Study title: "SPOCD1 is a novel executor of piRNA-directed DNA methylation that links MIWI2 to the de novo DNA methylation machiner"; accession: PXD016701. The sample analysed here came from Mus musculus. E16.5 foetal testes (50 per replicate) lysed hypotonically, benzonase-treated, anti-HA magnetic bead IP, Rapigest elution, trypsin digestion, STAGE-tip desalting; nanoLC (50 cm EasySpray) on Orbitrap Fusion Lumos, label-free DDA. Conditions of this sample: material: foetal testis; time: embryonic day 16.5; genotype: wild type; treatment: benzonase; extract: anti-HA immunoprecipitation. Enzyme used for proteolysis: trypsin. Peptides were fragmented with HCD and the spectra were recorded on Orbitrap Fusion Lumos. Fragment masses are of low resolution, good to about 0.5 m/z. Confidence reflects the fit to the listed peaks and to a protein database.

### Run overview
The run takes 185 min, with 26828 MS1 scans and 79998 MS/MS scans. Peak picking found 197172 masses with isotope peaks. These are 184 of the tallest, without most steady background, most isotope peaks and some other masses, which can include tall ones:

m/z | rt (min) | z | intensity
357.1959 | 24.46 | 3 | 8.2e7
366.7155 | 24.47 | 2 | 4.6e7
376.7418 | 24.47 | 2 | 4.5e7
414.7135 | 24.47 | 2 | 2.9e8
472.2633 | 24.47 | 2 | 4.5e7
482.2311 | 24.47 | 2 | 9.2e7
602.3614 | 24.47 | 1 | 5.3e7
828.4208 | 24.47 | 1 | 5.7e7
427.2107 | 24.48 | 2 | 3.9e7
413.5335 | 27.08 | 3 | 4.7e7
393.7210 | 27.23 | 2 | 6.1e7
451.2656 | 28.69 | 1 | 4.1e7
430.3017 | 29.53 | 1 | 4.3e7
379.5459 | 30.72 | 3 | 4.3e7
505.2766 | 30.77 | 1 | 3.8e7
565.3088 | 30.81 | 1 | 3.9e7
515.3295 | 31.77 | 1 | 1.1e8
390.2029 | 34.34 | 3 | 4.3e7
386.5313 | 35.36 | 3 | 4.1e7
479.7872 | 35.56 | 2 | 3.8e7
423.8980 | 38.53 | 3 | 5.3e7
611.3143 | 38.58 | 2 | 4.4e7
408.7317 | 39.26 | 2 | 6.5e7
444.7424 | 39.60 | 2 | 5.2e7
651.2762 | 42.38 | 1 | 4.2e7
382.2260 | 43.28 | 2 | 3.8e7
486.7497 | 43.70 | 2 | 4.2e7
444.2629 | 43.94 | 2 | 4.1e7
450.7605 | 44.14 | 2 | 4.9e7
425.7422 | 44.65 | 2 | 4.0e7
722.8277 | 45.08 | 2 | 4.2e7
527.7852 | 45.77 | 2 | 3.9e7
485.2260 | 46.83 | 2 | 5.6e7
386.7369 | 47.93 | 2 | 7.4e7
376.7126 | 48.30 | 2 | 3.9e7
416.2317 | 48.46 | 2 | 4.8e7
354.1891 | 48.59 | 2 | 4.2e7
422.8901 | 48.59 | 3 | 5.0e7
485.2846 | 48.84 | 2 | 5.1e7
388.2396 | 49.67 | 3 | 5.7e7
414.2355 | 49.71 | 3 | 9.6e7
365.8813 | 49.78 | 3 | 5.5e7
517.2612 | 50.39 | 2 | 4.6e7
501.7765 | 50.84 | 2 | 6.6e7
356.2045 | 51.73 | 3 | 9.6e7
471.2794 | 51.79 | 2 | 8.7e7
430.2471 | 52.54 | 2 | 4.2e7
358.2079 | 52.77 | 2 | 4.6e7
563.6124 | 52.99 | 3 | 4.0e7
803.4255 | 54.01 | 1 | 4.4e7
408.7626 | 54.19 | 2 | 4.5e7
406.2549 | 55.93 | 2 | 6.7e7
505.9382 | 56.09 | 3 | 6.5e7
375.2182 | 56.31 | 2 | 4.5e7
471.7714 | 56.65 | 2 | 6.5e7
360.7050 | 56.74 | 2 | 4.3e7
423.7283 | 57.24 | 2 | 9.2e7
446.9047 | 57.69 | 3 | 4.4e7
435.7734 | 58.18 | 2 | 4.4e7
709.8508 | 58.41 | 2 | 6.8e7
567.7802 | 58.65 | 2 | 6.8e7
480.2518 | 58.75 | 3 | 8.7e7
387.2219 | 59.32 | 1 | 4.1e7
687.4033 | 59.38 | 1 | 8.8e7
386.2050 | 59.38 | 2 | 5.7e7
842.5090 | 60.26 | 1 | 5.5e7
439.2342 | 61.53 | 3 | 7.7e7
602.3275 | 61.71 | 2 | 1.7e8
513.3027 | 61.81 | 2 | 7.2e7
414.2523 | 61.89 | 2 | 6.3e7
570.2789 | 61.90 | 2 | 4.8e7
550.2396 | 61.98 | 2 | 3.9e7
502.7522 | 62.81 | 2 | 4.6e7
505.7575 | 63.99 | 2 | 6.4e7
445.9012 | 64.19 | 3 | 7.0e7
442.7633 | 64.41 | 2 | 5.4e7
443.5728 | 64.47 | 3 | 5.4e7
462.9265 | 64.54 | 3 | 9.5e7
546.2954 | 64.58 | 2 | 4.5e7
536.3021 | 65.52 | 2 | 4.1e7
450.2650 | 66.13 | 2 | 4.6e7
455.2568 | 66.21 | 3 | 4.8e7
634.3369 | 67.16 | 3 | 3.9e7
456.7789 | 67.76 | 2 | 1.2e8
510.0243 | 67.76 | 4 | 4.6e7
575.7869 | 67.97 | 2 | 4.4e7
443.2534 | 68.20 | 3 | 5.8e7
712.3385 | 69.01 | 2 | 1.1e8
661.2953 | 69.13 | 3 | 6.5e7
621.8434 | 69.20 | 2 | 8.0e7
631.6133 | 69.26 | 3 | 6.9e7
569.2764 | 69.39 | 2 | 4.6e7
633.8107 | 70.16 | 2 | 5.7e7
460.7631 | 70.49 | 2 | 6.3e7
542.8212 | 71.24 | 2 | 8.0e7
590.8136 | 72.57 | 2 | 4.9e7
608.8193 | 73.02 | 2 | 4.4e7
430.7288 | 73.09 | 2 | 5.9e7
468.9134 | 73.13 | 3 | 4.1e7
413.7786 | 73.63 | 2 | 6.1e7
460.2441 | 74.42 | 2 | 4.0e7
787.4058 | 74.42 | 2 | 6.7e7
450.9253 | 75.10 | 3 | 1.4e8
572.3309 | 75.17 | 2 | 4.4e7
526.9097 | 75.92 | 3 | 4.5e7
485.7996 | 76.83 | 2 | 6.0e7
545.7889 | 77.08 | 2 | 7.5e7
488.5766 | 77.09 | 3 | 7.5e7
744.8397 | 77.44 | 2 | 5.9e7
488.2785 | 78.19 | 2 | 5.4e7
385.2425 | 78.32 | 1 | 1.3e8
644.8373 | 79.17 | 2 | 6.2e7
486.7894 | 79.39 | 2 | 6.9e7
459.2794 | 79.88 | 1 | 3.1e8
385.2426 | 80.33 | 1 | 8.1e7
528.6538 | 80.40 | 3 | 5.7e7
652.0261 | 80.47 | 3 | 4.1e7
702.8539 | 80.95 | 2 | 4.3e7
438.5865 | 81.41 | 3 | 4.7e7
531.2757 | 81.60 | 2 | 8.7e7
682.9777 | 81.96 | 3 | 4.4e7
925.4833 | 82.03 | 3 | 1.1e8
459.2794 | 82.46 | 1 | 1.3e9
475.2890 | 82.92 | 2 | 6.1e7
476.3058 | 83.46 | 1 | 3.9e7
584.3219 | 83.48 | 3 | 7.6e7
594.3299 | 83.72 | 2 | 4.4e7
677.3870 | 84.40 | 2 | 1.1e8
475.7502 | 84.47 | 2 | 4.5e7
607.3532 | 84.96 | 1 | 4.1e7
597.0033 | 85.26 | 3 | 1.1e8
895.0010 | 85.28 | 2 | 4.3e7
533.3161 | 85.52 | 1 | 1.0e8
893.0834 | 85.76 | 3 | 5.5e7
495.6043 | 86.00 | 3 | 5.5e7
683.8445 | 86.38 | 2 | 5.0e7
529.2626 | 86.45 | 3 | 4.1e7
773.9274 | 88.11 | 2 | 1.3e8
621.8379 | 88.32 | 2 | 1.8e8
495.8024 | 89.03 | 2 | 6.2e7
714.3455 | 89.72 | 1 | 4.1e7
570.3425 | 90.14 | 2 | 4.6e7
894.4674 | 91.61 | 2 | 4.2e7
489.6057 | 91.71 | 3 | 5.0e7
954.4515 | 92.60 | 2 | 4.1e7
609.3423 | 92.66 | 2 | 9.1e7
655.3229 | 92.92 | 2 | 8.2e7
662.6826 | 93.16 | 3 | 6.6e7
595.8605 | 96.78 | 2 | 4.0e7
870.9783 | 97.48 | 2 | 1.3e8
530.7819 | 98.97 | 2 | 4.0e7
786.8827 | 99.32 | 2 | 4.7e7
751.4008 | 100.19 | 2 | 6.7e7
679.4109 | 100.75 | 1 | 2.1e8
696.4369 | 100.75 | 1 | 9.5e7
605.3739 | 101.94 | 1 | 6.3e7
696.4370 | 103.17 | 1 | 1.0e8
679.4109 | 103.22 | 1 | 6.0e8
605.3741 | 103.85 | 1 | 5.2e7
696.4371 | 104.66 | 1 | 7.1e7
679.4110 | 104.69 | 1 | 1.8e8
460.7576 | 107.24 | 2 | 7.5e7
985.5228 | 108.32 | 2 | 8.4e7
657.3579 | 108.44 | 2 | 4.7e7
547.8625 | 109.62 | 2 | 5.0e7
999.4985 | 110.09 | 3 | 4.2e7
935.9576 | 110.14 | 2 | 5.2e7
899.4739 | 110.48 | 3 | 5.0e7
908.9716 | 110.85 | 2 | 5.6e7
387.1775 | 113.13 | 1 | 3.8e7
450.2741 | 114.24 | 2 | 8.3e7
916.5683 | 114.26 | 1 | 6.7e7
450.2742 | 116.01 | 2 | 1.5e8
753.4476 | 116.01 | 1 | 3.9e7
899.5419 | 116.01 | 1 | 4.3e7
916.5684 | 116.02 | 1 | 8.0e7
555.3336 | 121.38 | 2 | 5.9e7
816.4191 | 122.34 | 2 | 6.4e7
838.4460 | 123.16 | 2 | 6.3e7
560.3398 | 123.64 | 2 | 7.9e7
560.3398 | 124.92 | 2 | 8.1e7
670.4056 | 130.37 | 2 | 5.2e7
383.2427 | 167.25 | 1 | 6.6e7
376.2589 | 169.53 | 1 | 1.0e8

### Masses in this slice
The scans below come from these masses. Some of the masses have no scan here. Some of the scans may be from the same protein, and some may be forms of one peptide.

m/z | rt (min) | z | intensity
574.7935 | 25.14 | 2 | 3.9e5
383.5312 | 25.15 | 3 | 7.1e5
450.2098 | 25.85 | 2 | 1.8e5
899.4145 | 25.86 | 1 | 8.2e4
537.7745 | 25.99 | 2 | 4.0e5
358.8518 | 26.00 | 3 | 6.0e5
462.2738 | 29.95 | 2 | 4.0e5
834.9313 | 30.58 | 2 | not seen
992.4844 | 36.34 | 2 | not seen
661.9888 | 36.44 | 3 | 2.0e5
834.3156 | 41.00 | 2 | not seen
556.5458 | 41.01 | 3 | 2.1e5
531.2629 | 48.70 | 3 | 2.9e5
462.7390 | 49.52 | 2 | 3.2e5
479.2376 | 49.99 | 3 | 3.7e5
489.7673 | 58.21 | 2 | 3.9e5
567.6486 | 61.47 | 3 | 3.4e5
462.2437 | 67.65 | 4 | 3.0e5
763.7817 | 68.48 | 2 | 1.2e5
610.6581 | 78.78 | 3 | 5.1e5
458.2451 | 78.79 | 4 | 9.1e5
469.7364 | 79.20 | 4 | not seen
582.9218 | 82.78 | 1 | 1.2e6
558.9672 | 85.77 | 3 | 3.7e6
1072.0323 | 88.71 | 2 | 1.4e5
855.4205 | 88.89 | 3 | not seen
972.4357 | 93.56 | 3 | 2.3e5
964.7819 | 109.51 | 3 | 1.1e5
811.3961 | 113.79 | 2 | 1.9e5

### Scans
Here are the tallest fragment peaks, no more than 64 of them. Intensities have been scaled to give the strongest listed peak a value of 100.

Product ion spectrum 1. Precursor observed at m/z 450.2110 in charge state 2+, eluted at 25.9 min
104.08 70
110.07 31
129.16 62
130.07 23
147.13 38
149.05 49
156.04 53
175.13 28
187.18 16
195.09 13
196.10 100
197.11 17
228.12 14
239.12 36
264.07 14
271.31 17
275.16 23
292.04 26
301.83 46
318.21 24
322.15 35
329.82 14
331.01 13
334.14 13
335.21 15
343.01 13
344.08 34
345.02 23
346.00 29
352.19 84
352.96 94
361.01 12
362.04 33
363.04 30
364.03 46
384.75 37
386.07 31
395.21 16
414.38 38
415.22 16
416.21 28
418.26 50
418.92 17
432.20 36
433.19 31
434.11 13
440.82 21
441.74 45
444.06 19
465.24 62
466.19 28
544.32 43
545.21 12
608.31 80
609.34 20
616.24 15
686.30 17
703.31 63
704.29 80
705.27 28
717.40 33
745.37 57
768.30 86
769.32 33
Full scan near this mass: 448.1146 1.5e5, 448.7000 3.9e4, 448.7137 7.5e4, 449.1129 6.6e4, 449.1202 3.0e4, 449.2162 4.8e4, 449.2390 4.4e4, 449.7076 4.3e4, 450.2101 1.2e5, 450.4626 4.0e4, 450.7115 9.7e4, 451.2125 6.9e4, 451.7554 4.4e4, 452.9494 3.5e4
Assignments:
y1 +K 147.13
y2 +K 275.16
y5 +SM[Oxidation]V 608.31
y6 +C[Carbamidomethyl] 768.30
y6²⁺ 384.75
b2 +MC[Carbamidomethyl] 292.04
b3-H2O 361.01
a2 264.07
y5 13C 609.34
y6 13C 769.32
Top candidate: MC[Carbamidomethyl]SM[Oxidation]VKK
Chance of being right: 0.95

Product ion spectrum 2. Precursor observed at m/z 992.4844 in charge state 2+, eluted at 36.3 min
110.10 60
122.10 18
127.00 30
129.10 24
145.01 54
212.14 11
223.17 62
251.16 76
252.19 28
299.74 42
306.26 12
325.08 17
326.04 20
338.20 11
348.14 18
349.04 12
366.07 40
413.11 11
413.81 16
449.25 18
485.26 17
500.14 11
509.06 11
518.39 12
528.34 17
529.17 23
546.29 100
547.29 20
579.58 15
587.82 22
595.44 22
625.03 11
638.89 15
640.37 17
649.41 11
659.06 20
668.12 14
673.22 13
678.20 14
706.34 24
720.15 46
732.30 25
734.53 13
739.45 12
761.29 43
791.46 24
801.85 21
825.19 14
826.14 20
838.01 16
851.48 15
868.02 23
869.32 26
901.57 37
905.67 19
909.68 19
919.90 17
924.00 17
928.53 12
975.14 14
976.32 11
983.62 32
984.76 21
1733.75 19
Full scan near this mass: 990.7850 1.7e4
Assignments:
y5 546.29
y7 +SQ 761.29
y15 1733.75
y16²⁺ +L 924.00
b2 +HL 251.16
b3 +D 366.07
b5 +TK 595.44
b12²⁺ 720.15
y1-H2O 129.10
y5-H2O 528.34
y5-NH3 529.17
b3-H2O 348.14
b6-H2O 706.34
a2 223.17
a3 338.20
y4 or b4-H2O 449.25
parent-H2O²⁺ 983.62
y5 13C 547.29
Top candidate: HLDTKENTHFSQPNSTK
Chance of being right: 0.90

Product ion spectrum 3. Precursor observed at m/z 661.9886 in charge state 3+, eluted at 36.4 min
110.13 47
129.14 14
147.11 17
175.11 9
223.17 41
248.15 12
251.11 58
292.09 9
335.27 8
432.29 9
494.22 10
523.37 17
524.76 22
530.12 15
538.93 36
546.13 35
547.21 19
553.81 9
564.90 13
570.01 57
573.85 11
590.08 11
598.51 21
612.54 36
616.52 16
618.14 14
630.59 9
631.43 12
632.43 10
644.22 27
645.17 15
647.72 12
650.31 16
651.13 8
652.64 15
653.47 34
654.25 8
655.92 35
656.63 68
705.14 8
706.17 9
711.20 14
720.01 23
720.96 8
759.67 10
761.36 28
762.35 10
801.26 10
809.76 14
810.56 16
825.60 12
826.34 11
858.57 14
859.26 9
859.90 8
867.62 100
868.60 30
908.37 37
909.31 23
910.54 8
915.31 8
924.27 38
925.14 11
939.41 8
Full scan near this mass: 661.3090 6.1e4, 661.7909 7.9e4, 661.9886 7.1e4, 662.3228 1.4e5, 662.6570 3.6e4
The same neutral mass as scan 2, at another charge and at about the same time. Shared peaks include that scan's b2, b12²⁺, y5, y7 and y16²⁺.
Assignments:
y1 +K 147.11
y2 +T 248.15
y3 +S 335.27
y5 +PN 546.13
y7 +SQ 761.36
y8 +F 908.37
y9²⁺ +H 523.37
y10²⁺ +T 573.85
y15²⁺ 867.62
y16²⁺ +L 924.27
b2 +HL 251.11
b8 939.41
b9²⁺ +H 538.93
b10²⁺ +F 612.54
b12²⁺ +SQ 720.01
b14²⁺ +PN 825.60
b15-H2O²⁺ 859.90
a2 223.17
imm. H 110.13
y7 13C 762.35
y8 13C 909.31
Top candidate: HLDTKENTHFSQPNSTK
Chance of being right: 0.99

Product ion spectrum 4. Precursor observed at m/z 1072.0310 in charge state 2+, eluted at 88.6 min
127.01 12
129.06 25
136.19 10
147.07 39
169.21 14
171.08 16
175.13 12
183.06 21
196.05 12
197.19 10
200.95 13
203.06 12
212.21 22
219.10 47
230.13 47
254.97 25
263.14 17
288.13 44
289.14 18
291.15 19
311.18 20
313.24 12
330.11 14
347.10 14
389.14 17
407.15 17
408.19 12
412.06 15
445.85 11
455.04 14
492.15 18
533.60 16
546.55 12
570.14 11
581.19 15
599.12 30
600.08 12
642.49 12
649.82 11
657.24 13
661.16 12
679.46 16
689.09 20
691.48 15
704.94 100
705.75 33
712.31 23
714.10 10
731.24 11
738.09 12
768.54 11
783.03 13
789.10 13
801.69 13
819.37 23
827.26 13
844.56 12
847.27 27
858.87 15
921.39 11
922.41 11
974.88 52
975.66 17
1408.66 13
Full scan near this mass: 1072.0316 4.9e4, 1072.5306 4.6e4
Assignments: none made
Top candidate: no confident match

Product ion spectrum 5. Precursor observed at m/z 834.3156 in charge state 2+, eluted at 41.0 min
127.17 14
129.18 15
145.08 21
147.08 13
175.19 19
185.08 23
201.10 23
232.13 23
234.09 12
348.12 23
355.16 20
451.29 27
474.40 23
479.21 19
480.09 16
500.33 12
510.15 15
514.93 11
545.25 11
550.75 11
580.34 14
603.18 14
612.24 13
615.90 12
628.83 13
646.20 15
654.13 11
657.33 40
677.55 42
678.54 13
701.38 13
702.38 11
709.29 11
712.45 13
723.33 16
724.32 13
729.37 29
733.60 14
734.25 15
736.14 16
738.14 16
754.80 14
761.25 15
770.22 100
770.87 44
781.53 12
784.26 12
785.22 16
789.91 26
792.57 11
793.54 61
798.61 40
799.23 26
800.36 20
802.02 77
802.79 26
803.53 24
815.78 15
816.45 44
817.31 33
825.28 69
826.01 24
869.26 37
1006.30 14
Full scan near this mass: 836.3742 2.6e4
Assignments:
y1 +K 147.08
y2 +S 234.09
y4 +GC[Carbamidomethyl] 451.29
y5 +E 580.34
y6 +E 709.29
y7 +C[Carbamidomethyl] 869.26
y8 +H 1006.30
y10²⁺ +C[Carbamidomethyl]F 657.33
y12²⁺ +PE 770.22
y13²⁺ +G 798.61
b4 355.16
b7 +C[Carbamidomethyl]FH 799.23
b2 or y1-H2O 129.18
parent-H2O²⁺ 825.28
Top candidate: AGPEC[Carbamidomethyl]FHC[Carbamidomethyl]EEGC[Carbamidomethyl]SK
Chance of being right: 0.99

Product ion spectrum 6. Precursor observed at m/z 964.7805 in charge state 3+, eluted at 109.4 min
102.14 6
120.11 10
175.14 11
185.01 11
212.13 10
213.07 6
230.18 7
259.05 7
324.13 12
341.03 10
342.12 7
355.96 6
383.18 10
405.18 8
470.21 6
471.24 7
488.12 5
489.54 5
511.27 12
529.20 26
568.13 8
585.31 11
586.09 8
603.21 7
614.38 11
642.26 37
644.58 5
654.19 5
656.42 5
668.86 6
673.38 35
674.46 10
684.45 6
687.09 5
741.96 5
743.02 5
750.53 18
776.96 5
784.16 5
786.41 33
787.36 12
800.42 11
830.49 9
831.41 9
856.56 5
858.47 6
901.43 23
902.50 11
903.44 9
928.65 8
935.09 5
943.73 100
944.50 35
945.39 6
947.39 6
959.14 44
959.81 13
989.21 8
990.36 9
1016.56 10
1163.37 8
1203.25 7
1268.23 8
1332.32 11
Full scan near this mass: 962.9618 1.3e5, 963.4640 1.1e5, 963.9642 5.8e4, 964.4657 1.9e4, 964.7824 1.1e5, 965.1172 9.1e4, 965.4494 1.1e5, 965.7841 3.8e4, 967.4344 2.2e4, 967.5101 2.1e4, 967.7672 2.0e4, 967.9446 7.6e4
Assignments:
y1 +R 175.14
y6 673.38
y7 +I 786.41
y8 +D 901.43
y9 +D 1016.56
y14²⁺ 830.49
y16²⁺ +PE 943.73
y22²⁺ 1332.32
b2 +QT 230.18
b4 +EE 488.12
b5 +D 603.21
y3-H2O 383.18
y6-NH3 656.42
b2-H2O 212.13
b3-H2O 341.03
b5-H2O 585.31
b8-H2O 989.21
b8-NH3 990.36
b12-H2O²⁺ 750.53
parent-H2O³⁺ 959.14
imm. F 120.11
y6 13C 674.46
y7 13C 787.36
y8 13C 902.50
Top candidate: QTEEDC[Carbamidomethyl]EDPERQVLFDDIGQSLIR
Chance of being right: 0.98

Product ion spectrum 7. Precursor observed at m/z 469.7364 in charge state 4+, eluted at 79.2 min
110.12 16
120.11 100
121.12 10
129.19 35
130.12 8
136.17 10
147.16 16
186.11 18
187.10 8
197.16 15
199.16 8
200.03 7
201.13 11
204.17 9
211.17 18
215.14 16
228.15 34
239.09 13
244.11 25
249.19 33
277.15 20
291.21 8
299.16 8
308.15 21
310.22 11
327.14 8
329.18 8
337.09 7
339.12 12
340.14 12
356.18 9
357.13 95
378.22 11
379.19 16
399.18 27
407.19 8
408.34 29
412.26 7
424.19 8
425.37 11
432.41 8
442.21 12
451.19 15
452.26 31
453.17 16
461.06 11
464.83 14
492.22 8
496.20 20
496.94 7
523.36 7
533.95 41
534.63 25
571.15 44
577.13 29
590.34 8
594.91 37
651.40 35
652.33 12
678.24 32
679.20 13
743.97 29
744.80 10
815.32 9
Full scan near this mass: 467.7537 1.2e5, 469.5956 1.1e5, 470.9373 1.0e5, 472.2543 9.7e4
Assignments:
y1 +K 147.16
y2 +G 204.17
y3 +S 291.21
y4 +S 378.22
y6 +GG 492.22
y8 +GE 678.24
y9 +H 815.32
y9²⁺ 408.34
y10²⁺ +L 464.83
y12²⁺ +ME 594.91
y13²⁺ +L 651.40
y15²⁺ +GK 743.97
y16³⁺ +L 533.95
b2 +FE 277.15
y1-H2O 129.19
y2-H2O 186.11
a2 249.19
imm. H 110.12
imm. F 120.11
y8 13C 679.20
Top candidate: FELGKLMELHGEGGSSGK
Chance of being right: 0.99

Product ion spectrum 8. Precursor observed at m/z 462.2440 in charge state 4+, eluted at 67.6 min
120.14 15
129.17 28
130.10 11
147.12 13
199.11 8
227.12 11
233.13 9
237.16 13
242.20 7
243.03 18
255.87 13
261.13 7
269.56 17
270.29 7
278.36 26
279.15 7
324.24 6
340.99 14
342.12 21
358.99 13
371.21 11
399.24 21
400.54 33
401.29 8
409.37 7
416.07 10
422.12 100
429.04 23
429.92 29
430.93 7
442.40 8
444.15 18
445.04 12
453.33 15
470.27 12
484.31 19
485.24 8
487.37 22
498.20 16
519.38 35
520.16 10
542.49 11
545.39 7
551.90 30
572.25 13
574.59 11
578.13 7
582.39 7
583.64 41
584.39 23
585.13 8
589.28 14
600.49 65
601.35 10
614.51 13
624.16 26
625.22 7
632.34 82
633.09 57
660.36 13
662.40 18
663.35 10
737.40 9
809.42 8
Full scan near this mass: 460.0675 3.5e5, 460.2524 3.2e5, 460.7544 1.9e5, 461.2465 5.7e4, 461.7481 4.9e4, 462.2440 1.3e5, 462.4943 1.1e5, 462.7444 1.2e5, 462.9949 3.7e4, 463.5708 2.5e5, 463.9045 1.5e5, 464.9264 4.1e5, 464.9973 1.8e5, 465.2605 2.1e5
Assignments:
y1 +K 147.12
y9²⁺ 583.64
y10²⁺ +P 632.34
y10³⁺ 422.12
b2 +IK 242.20
b4 +LE 484.31
y1-H2O 129.17
b6-H2O 662.40
y8²⁺ or b9²⁺ 519.38
y6 or b7 809.42
b4 13C 485.24
b6-H2O 13C 663.35
Top candidate: IKLEVPEDLRQM[Oxidation]C[Carbamidomethyl]AK
Chance of being right: 0.98

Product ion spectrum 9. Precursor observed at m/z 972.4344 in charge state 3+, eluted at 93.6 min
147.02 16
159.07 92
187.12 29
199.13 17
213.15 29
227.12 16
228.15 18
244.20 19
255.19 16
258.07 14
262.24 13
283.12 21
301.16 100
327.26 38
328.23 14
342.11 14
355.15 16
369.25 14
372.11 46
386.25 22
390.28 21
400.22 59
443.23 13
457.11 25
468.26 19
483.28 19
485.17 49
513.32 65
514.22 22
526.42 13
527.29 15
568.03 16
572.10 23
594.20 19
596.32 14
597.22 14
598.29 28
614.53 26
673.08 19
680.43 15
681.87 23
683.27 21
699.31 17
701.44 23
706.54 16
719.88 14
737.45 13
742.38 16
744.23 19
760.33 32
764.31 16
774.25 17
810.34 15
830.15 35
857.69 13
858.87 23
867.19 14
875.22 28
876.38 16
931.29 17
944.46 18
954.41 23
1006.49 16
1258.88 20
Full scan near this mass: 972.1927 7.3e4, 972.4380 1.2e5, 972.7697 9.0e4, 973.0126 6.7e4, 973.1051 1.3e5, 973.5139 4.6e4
Assignments:
y1 +K 147.02
y2 +D 262.24
y3 +K 390.28
y6 +QEI 760.33
y11²⁺ 680.43
y14²⁺ +DEE 867.19
y19³⁺ 764.31
y21²⁺ +LI 1258.88
b3 +GGW 301.16
b4 +V 400.22
b5 +L 513.32
y2-H2O 244.20
b3-H2O 283.12
imm. W 159.07
b5 13C 514.22
Top candidate: GGWVLITPDEDDEEPEEEDQEIKDK
Chance of being right: 0.90

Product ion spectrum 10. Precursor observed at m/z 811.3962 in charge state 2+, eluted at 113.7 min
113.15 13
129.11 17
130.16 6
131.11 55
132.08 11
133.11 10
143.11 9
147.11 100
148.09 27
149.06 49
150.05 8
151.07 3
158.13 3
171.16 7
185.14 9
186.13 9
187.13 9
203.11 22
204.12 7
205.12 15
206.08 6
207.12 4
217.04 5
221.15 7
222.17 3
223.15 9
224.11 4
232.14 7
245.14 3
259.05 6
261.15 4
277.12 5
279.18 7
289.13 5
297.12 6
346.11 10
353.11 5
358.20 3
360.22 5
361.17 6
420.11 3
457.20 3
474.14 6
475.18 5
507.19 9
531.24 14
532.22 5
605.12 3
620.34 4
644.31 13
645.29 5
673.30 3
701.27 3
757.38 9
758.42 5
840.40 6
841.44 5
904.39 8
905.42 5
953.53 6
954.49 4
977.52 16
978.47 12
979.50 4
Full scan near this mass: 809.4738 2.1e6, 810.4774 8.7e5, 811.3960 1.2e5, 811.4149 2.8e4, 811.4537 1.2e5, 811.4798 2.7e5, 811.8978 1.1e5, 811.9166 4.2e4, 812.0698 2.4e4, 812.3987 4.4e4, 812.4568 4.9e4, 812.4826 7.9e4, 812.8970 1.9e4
Assignments:
y2 +GR 232.14
y3 +E 361.17
y5 +GL 531.24
y6 +L 644.31
y7 +I 757.38
y8 +M[Oxidation] 904.39
b3 +NAC[Carbamidomethyl] 346.11
b5 +QM 605.12
b6-NH3 701.27
y5 13C 532.22
y6 13C 645.29
y7 13C 758.42
y8 13C 905.42
Top candidate: NAC[Carbamidomethyl]QMLM[Oxidation]ILGLEGR
Chance of being right: 0.90

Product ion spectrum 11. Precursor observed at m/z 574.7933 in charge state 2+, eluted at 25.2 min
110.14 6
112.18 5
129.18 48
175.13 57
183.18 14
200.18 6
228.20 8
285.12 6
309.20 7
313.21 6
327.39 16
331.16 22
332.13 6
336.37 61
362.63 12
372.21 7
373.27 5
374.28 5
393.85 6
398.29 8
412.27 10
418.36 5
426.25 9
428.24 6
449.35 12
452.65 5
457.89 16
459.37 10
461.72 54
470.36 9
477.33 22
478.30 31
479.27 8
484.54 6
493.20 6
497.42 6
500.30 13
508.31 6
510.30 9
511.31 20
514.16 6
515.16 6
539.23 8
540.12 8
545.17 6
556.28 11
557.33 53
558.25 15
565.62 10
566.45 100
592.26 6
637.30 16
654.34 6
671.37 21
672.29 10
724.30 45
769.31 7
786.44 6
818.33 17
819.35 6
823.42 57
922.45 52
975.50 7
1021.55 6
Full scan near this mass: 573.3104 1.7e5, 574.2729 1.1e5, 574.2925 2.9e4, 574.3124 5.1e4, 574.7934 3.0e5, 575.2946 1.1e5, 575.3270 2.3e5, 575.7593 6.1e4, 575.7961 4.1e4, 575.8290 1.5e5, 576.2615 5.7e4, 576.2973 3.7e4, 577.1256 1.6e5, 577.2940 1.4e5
Assignments:
y1 +R 175.13
y2 +R 331.16
y4 +PE 557.33
y5 +N 671.37
y5²⁺ 336.37
y6 +D 786.44
y6²⁺ 393.85
y7²⁺ +K 457.89
y8²⁺ +A 493.20
b4 478.30
b5 +N 592.26
b7 +PE 818.33
y2-H2O 313.21
y4-H2O 539.23
y5-NH3 654.34
y5-H2O²⁺ 327.39
y6-NH3 769.31
parent-H2O²⁺ 565.62
b4 13C 479.27
y4 13C 558.25
b7 13C 819.35
Top candidate: YAKDNPERR
Chance of being right: 0.99

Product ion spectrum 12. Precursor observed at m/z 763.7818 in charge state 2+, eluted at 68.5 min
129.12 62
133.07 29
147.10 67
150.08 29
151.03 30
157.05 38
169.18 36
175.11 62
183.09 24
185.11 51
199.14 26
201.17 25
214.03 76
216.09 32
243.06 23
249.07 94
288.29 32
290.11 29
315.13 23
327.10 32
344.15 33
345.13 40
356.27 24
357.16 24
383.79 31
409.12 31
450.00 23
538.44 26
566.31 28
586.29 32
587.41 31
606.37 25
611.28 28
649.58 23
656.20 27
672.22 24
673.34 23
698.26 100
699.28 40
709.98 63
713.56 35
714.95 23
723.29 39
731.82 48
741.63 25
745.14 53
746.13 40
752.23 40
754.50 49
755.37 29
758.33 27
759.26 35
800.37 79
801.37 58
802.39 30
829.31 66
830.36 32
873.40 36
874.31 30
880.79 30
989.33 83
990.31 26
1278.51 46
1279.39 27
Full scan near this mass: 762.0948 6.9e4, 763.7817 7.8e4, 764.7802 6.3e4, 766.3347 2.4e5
Assignments:
y1 +R 175.11
y2 +L 288.29
y4 +C[Carbamidomethyl]Y 611.28
y5 +S 698.26
y6 +M 829.31
y7 +C[Carbamidomethyl] 989.33
y9 +C[Carbamidomethyl]E 1278.51
y10²⁺ +M[Oxidation] 713.56
b2 +TM[Oxidation] 249.07
b3 +C[Carbamidomethyl] 409.12
y1-H2O 157.05
parent-H2O²⁺ 754.50
y5 13C 699.28
y6 13C 830.36
y7 13C 990.31
y9 13C 1279.39
Top candidate: TM[Oxidation]C[Carbamidomethyl]EC[Carbamidomethyl]MSC[Carbamidomethyl]YLR
Chance of being right: 0.99

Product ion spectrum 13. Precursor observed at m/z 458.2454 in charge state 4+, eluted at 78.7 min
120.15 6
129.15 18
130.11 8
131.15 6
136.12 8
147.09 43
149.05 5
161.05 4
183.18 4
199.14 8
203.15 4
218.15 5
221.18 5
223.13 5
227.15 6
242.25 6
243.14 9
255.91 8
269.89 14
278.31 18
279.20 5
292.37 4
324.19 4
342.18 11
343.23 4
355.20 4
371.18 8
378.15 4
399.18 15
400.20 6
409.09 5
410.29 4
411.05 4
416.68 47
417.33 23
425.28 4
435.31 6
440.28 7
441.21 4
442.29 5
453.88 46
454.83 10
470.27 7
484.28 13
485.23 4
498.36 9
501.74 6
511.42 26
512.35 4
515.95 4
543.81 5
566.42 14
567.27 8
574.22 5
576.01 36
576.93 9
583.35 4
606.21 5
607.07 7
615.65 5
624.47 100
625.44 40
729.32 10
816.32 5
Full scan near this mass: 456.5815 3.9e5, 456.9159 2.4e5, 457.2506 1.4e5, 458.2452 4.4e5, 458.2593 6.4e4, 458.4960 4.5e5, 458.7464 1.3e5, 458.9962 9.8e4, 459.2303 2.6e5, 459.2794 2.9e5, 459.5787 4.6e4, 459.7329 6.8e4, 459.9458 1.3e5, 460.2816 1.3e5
Compared with scan 8, this peptide measures about 15.99 Da lighter. The peaks in common include that scan's b2, b4 and y1. Moved by the same mass, divided by the ion's charge: that scan's y9²⁺ to 576.01, y10²⁺ to 624.47, y10³⁺ to 416.68.
Assignments:
y1 +K 147.09
y2 +A 218.15
y3 +C[Carbamidomethyl] 378.15
y8²⁺ 511.42
y9²⁺ +E 576.01
y10²⁺ +P 624.47
y10³⁺ 416.68
b2 +IK 242.25
b3 +L 355.20
b4 +E 484.28
b4²⁺ 243.14
b5 +V 583.35
y1-H2O 129.15
y12-H2O²⁺ 729.32
b5-NH3 566.42
b4 13C 485.23
Top candidate: IKLEVPEDLRQMC[Carbamidomethyl]AK
Chance of being right: 0.99

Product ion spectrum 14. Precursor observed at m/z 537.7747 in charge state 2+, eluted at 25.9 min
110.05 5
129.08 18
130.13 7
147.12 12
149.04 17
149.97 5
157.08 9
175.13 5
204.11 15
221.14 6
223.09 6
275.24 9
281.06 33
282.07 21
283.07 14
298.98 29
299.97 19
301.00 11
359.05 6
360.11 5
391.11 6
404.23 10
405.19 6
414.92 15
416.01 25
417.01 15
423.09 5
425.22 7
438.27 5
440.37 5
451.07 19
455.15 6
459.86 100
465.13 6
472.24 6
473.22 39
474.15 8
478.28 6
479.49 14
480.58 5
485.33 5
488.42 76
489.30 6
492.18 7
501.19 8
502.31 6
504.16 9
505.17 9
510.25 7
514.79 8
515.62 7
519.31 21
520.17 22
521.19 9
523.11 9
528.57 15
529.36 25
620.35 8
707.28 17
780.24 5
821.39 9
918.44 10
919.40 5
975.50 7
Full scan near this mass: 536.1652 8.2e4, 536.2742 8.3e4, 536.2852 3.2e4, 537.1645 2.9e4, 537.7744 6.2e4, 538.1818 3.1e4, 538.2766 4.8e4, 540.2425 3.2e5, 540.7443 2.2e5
Assignments:
y1 +K 147.12
y2 +K 275.24
y3 +E 404.23
y5 +SE 620.35
y6 +S 707.28
y7 +N 821.39
y8 +P 918.44
y8²⁺ 459.86
y9 +G 975.50
y9²⁺ 488.42
b2 +VG 157.08
b5 +PNS 455.15
b5-NH3 438.27
a2 or y1-H2O 129.08
parent-H2O²⁺ 528.57
y8 13C 919.40
Top candidate: VGPNSSEEKK
Chance of being right: 0.99

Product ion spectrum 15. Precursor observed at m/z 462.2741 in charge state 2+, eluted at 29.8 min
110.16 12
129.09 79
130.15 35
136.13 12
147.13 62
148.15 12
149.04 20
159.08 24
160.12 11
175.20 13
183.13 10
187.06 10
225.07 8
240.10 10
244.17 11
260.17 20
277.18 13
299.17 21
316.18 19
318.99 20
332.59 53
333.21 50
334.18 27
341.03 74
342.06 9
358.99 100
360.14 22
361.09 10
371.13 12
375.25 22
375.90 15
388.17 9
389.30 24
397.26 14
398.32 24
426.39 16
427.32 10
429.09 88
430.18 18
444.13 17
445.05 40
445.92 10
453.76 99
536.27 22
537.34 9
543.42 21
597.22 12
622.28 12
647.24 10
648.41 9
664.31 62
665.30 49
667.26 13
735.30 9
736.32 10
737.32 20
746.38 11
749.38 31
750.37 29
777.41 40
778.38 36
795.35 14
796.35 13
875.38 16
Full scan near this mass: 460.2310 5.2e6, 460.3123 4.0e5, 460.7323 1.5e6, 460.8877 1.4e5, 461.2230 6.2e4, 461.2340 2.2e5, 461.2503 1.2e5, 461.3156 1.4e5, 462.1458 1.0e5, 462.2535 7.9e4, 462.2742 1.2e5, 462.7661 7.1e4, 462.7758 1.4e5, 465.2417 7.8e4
Assignments:
y1 +K 147.13
y3 +KI 388.17
y6 +MEF 795.35
y6²⁺ 398.32
b4 536.27
b6 +KI 777.41
y1-H2O 129.09
b3-H2O 371.13
b2 or y2 260.17
y5²⁺ or b5²⁺ 332.59
y5 or b5 664.31
b4 13C 537.34
Top candidate: KMEFKIK
Chance of being right: 0.95

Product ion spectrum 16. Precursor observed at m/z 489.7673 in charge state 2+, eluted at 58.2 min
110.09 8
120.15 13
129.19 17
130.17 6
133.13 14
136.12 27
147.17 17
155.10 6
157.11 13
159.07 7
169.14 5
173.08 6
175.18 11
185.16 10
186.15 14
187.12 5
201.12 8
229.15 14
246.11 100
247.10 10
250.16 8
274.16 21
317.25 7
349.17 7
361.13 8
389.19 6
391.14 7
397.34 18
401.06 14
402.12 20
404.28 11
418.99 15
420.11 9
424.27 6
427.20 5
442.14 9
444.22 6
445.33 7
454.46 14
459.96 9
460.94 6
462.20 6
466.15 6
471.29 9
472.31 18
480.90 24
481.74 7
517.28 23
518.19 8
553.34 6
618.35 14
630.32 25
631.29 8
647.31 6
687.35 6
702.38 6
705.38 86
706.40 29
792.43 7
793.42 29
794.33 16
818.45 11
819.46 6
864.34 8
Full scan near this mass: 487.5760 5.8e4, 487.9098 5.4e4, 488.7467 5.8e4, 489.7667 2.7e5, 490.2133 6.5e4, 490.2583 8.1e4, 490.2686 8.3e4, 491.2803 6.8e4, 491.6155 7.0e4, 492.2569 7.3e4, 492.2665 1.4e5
Assignments:
y1 +K 147.17
y3 +AV 317.25
y4 +S 404.28
y5 +L 517.28
y6 +T 618.35
y7 +S 705.38
y8 +L 818.45
b2 +C[Carbamidomethyl]L 274.16
b3 +S 361.13
b4 +T 462.20
y2-NH3 229.15
y7-H2O 687.35
b4-H2O 444.22
a1 133.13
y2 or a2 246.11
parent-H2O²⁺ 480.90
y5 13C 518.19
y7 13C 706.40
y8 13C 819.46
Top candidate: C[Carbamidomethyl]LSTLSAVK
Chance of being right: 0.99

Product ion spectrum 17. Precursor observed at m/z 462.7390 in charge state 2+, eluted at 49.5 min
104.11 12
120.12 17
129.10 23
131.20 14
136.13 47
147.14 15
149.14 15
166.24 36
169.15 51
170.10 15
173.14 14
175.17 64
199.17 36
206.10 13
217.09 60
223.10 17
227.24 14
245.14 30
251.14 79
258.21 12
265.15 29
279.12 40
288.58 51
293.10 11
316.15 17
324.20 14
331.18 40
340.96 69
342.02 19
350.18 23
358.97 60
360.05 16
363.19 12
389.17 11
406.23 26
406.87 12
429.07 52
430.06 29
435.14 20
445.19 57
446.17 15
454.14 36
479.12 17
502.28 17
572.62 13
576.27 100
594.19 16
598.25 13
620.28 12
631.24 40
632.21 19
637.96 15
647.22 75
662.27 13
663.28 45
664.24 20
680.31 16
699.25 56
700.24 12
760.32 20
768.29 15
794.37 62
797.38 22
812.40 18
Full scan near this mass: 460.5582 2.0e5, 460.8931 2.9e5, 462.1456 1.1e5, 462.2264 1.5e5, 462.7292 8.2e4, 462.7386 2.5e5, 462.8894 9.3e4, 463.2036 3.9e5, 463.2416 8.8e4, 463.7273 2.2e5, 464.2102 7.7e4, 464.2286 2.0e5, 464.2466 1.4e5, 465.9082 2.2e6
Assignments:
y1 +R 175.17
y2 +R 331.18
y5 +AYD 680.31
y5²⁺ 340.96
b2 +ML 245.14
b3 +A 316.15
b4 +Y 479.12
b5 +D 594.19
b2-H2O 227.24
b5-H2O 576.27
a2 217.09
parent-H2O²⁺ 454.14
imm. Y 136.13
Top candidate: MLAYDRR
Chance of being right: 0.90

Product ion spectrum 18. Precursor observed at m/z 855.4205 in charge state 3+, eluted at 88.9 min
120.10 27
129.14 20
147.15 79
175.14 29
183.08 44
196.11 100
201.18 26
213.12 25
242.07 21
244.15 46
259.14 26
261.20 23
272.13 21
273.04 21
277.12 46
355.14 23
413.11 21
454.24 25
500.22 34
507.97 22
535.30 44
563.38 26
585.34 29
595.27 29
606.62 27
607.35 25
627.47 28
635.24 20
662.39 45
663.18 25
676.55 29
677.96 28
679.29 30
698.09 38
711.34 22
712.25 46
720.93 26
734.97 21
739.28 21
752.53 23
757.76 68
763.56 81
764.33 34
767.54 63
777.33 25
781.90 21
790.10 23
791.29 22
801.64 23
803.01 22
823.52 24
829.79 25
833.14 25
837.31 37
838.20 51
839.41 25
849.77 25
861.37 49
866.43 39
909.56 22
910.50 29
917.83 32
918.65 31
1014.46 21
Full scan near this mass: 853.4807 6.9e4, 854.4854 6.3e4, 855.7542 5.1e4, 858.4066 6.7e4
Assignments:
y1 +K 147.15
y2 +P 244.15
y5 +GFS 535.30
y8²⁺ +QEN[Deamidated] 454.24
y16²⁺ 861.37
y17²⁺ +N 917.83
y22³⁺ 763.56
b2 +EM[Oxidation] 277.12
b10 1014.46
b16²⁺ 829.79
y1-H2O 129.14
b2-H2O 259.14
b4-H2O 413.11
b5-H2O 500.22
y13²⁺ or y20³⁺ 712.25
parent-H2O³⁺ 849.77
imm. F 120.10
Top candidate: EM[Oxidation]PGSLVNGLQPLPAHQEN[Deamidated]GFSPK
Chance of being right: 0.75
Competing matches: EM[Oxidation]PGSLVN[Deamidated]GLQPLPAHQENGFSPK 0.05; other 0.20
The site of the modification is ambiguous.

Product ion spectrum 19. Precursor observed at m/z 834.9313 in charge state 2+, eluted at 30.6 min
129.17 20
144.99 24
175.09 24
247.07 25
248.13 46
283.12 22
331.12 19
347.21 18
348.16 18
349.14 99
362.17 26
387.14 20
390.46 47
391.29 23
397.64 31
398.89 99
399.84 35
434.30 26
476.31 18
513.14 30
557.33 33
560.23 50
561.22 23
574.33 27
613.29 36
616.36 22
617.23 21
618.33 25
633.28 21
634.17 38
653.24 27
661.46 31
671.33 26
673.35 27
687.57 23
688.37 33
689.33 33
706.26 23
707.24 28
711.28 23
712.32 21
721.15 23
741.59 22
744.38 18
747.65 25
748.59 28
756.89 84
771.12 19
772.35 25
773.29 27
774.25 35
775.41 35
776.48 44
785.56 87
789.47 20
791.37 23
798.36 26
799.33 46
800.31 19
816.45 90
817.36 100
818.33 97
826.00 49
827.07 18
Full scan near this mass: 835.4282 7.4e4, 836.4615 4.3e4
Compared with scan 14, this peptide measures about 594.31 Da heavier. Shifted by that mass, divided by the ion's charge: that scan's y1 to 741.59 (y6 here), y8²⁺ to 756.89 (y13²⁺ here), y9²⁺ to 785.56 (y14²⁺ here).
Assignments:
y2 +TK 248.13
y4 +LD 476.31
y5 +H 613.29
y6 +K 741.59
y13²⁺ 756.89
y14²⁺ +G 785.56
b7 671.33
b7-H2O 653.24
a2 or y1-H2O 129.17
parent-H2O²⁺ 826.00
Top candidate: VGPNSSEEKKHLDTK
Chance of being right: 0.99

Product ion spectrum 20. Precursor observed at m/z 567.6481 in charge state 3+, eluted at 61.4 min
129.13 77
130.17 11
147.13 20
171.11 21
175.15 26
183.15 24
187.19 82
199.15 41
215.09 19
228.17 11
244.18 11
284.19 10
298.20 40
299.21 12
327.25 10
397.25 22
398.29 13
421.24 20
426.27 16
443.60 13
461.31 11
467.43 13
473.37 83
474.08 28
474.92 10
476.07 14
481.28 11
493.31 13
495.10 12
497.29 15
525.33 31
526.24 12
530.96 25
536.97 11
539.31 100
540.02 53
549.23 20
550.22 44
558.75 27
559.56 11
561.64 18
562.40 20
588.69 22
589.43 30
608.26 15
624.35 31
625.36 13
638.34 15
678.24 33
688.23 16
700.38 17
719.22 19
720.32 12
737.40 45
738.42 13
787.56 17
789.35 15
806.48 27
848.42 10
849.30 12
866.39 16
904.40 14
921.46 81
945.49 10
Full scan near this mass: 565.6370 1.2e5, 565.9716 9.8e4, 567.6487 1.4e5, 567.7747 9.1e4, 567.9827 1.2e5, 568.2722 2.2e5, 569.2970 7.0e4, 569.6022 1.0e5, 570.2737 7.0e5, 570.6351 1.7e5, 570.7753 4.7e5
Assignments:
y1 +R 175.15
y3 +W[Trp->Kynurenin]K 493.31
y4 +D 608.26
y5 +E 737.40
y6 +E 866.39
y8²⁺ +PN 539.31
y9²⁺ +V 588.69
y10²⁺ +V 638.34
y11²⁺ +V 688.23
b2 +KV 228.17
b3 +V 327.25
b4 +V 426.27
b5 +V 525.33
b6 +V 624.35
y6-H2O 848.42
b5 13C 526.24
b6 13C 625.36
y5 13C 738.42
Top candidate: KVVVVVPNEEDW[Trp->Kynurenin]KR
Chance of being right: 0.85
Competing matches: other 0.15

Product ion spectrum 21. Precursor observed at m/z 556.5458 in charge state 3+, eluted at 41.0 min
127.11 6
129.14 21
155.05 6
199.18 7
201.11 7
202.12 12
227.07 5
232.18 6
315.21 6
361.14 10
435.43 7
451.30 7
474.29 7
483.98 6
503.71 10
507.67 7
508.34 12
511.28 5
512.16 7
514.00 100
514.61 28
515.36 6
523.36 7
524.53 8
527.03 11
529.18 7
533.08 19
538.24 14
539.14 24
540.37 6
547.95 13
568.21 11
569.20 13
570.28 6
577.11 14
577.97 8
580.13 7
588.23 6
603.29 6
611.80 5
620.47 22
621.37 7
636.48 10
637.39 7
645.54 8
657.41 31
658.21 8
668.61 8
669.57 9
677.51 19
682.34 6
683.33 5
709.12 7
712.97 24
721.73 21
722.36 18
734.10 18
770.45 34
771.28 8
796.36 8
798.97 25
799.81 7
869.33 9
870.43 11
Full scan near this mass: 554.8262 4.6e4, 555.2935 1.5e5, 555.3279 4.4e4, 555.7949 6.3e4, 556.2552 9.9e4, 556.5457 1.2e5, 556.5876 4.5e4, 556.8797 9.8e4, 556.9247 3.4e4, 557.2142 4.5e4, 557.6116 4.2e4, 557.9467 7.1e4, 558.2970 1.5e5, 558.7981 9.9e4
Same neutral mass as scan 5, in a different charge state and at about the same time. Recurring here: that scan's y4, y5, y7, y10²⁺, y12²⁺ and y13²⁺.
Assignments:
y4 451.30
y5 +E 580.13
y7 +C[Carbamidomethyl]E 869.33
y7²⁺ 435.43
y8²⁺ +H 503.71
y9²⁺ +F 577.11
y10²⁺ +C[Carbamidomethyl] 657.41
y11²⁺ +E 721.73
y12²⁺ +P 770.45
y12³⁺ 514.00
y13²⁺ +G 798.97
y13³⁺ 533.08
y11-H2O²⁺ 712.97
b2 or y1-H2O 129.14
Top candidate: AGPEC[Carbamidomethyl]FHC[Carbamidomethyl]EEGC[Carbamidomethyl]SK
Chance of being right: 0.99

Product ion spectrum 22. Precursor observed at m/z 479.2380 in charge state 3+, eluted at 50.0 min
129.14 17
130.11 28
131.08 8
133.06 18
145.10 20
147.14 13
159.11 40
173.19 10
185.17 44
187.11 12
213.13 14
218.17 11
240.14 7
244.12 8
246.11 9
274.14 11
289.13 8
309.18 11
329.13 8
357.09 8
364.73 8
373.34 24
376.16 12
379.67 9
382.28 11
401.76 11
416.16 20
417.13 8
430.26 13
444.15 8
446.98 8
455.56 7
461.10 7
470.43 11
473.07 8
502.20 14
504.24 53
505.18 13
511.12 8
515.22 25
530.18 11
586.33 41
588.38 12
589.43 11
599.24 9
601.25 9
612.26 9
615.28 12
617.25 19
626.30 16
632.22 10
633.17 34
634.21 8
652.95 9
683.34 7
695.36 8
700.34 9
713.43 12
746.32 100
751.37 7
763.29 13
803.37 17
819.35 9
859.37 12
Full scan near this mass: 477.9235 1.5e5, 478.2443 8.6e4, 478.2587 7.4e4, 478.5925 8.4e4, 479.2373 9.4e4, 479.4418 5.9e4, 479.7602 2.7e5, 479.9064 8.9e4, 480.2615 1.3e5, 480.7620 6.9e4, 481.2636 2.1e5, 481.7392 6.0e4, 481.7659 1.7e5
Assignments:
y1 +K 147.14
y2 +A 218.17
y3 +A 289.13
y3²⁺ 145.10
y4 +S 376.16
y6 +GA 504.24
y7 +E 633.17
y8 +W 819.35
b4 530.18
b5 +S 617.25
b5²⁺ 309.18
b6 +W 803.37
b2-NH3 240.14
b5-H2O 599.24
b2²⁺ or y1-H2O 129.14
imm. W 159.11
y6 13C 505.18
y7 13C 634.21
Top candidate: KQC[Carbamidomethyl]ISWEGASAAK
Chance of being right: 0.99

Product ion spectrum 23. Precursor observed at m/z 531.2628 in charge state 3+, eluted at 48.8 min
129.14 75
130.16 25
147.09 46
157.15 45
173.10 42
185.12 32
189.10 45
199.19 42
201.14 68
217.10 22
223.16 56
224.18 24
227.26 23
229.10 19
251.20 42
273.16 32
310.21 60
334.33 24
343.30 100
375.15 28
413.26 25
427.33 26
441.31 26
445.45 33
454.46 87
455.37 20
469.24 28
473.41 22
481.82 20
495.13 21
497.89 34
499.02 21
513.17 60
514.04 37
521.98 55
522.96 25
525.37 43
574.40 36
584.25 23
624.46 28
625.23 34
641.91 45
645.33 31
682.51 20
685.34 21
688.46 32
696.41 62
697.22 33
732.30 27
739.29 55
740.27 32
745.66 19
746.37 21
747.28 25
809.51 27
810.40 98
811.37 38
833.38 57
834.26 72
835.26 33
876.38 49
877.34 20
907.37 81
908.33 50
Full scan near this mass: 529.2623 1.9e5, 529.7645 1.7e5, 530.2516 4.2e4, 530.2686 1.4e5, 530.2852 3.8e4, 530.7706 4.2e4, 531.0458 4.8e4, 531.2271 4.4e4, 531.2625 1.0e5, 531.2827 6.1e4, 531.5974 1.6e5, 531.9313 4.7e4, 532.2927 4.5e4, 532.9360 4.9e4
Assignments:
y1 +K 147.09
y2 +Y 310.21
y4 +WE 625.23
y5 +N 739.29
y6 +A 810.40
y7 +P 907.37
y7²⁺ 454.46
y10²⁺ +KPD 624.46
y11²⁺ +K 688.46
y12²⁺ +D 746.37
y12³⁺ 497.89
b2 +TD 217.10
b3²⁺ +K 173.10
b6 +KPD 685.34
b6²⁺ 343.30
b8²⁺ +PA 427.33
b11²⁺ +NWE 641.91
b6-H2O²⁺ 334.33
a2 189.10
parent-H2O³⁺ 525.37
y5 13C 740.27
y6 13C 811.37
y7 13C 908.33
Top candidate: TDKKPDPANWEYK
Chance of being right: 0.99

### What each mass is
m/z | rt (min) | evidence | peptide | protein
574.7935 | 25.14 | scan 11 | YAKDNPERR | Hnrnpul2
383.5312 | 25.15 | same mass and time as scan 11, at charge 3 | YAKDNPERR | Hnrnpul2
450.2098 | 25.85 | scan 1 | MC[Carbamidomethyl]SM[Oxidation]VKK | Rps3a
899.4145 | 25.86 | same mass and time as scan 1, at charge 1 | MC[Carbamidomethyl]SM[Oxidation]VKK | Rps3a
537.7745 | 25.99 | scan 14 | VGPNSSEEKK | Fmr1
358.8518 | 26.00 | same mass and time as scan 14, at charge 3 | VGPNSSEEKK | Fmr1
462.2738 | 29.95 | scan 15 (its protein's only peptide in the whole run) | KMEFKIK | Ngef (rests on one peptide)
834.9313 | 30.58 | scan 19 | VGPNSSEEKKHLDTK | Fmr1
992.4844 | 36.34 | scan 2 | HLDTKENTHFSQPNSTK | Fmr1
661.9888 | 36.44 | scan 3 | HLDTKENTHFSQPNSTK | Fmr1
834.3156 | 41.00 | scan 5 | AGPEC[Carbamidomethyl]FHC[Carbamidomethyl]EEGC[Carbamidomethyl]SK | Nfxl1
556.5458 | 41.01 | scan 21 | AGPEC[Carbamidomethyl]FHC[Carbamidomethyl]EEGC[Carbamidomethyl]SK | Nfxl1
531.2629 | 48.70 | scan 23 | TDKKPDPANWEYK | Nrde2
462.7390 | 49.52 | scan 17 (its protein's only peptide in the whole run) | MLAYDRR | Rev3l (rests on one peptide)
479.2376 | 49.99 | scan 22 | KQC[Carbamidomethyl]ISWEGASAAK | Nrde2
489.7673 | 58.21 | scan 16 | C[Carbamidomethyl]LSTLSAVK | Nrde2
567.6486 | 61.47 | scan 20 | KVVVVVPNEEDW[Trp->Kynurenin]KR | Hnrnpul2
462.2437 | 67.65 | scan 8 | IKLEVPEDLRQM[Oxidation]C[Carbamidomethyl]AK | Fmr1
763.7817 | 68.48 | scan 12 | TM[Oxidation]C[Carbamidomethyl]EC[Carbamidomethyl]MSC[Carbamidomethyl]YLR | Cul3
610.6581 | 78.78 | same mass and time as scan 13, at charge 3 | IKLEVPEDLRQMC[Carbamidomethyl]AK | Fmr1
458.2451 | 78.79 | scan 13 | IKLEVPEDLRQMC[Carbamidomethyl]AK | Fmr1
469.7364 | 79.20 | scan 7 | FELGKLMELHGEGGSSGK | Rps3a
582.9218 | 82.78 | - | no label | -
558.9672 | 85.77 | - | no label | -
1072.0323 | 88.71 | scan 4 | no label | -
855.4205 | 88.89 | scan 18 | EM[Oxidation]PGSLVNGLQPLPAHQEN[Deamidated]GFSPK (site uncertain) | Map7d1
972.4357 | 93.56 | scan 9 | GGWVLITPDEDDEEPEEEDQEIKDK | Nrde2
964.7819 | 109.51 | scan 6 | QTEEDC[Carbamidomethyl]EDPERQVLFDDIGQSLIR | Nrde2
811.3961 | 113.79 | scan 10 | NAC[Carbamidomethyl]QMLM[Oxidation]ILGLEGR | Cul3

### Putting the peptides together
- Scans 1 and 7: 2 peptides of Small ribosomal subunit protein eS1 (Rps3a, P97351). These scans cover residues 110-116 and 223-240 of its 264 residues.
- Scans 2, 3, 8, 13, 14 and 19: 4 peptides of Fragile X messenger ribonucleoprotein 1 (Fmr1, P35922). These scans cover residues 129-143 and 345-371 of its 614 residues.
- Scans 6, 9, 16, 22 and 23: 5 peptides of Nuclear exosome regulator NRDE2 (Nrde2, Q80XC6). These scans cover residues 173-185, 209-221, 453-461, 557-581 and 612-635 of its 1172 residues.
- Scans 10 and 12: 2 peptides of Cullin-3 (Cul3, Q9JLV5). These scans cover residues 185-198 and 312-322 of its 768 residues.
- Scans 11 and 20: 2 peptides of Heterogeneous nuclear ribonucleoprotein U-like protein 2 (Hnrnpul2, Q00PI9). These scans cover residues 470-478 and 556-569 of its 745 residues.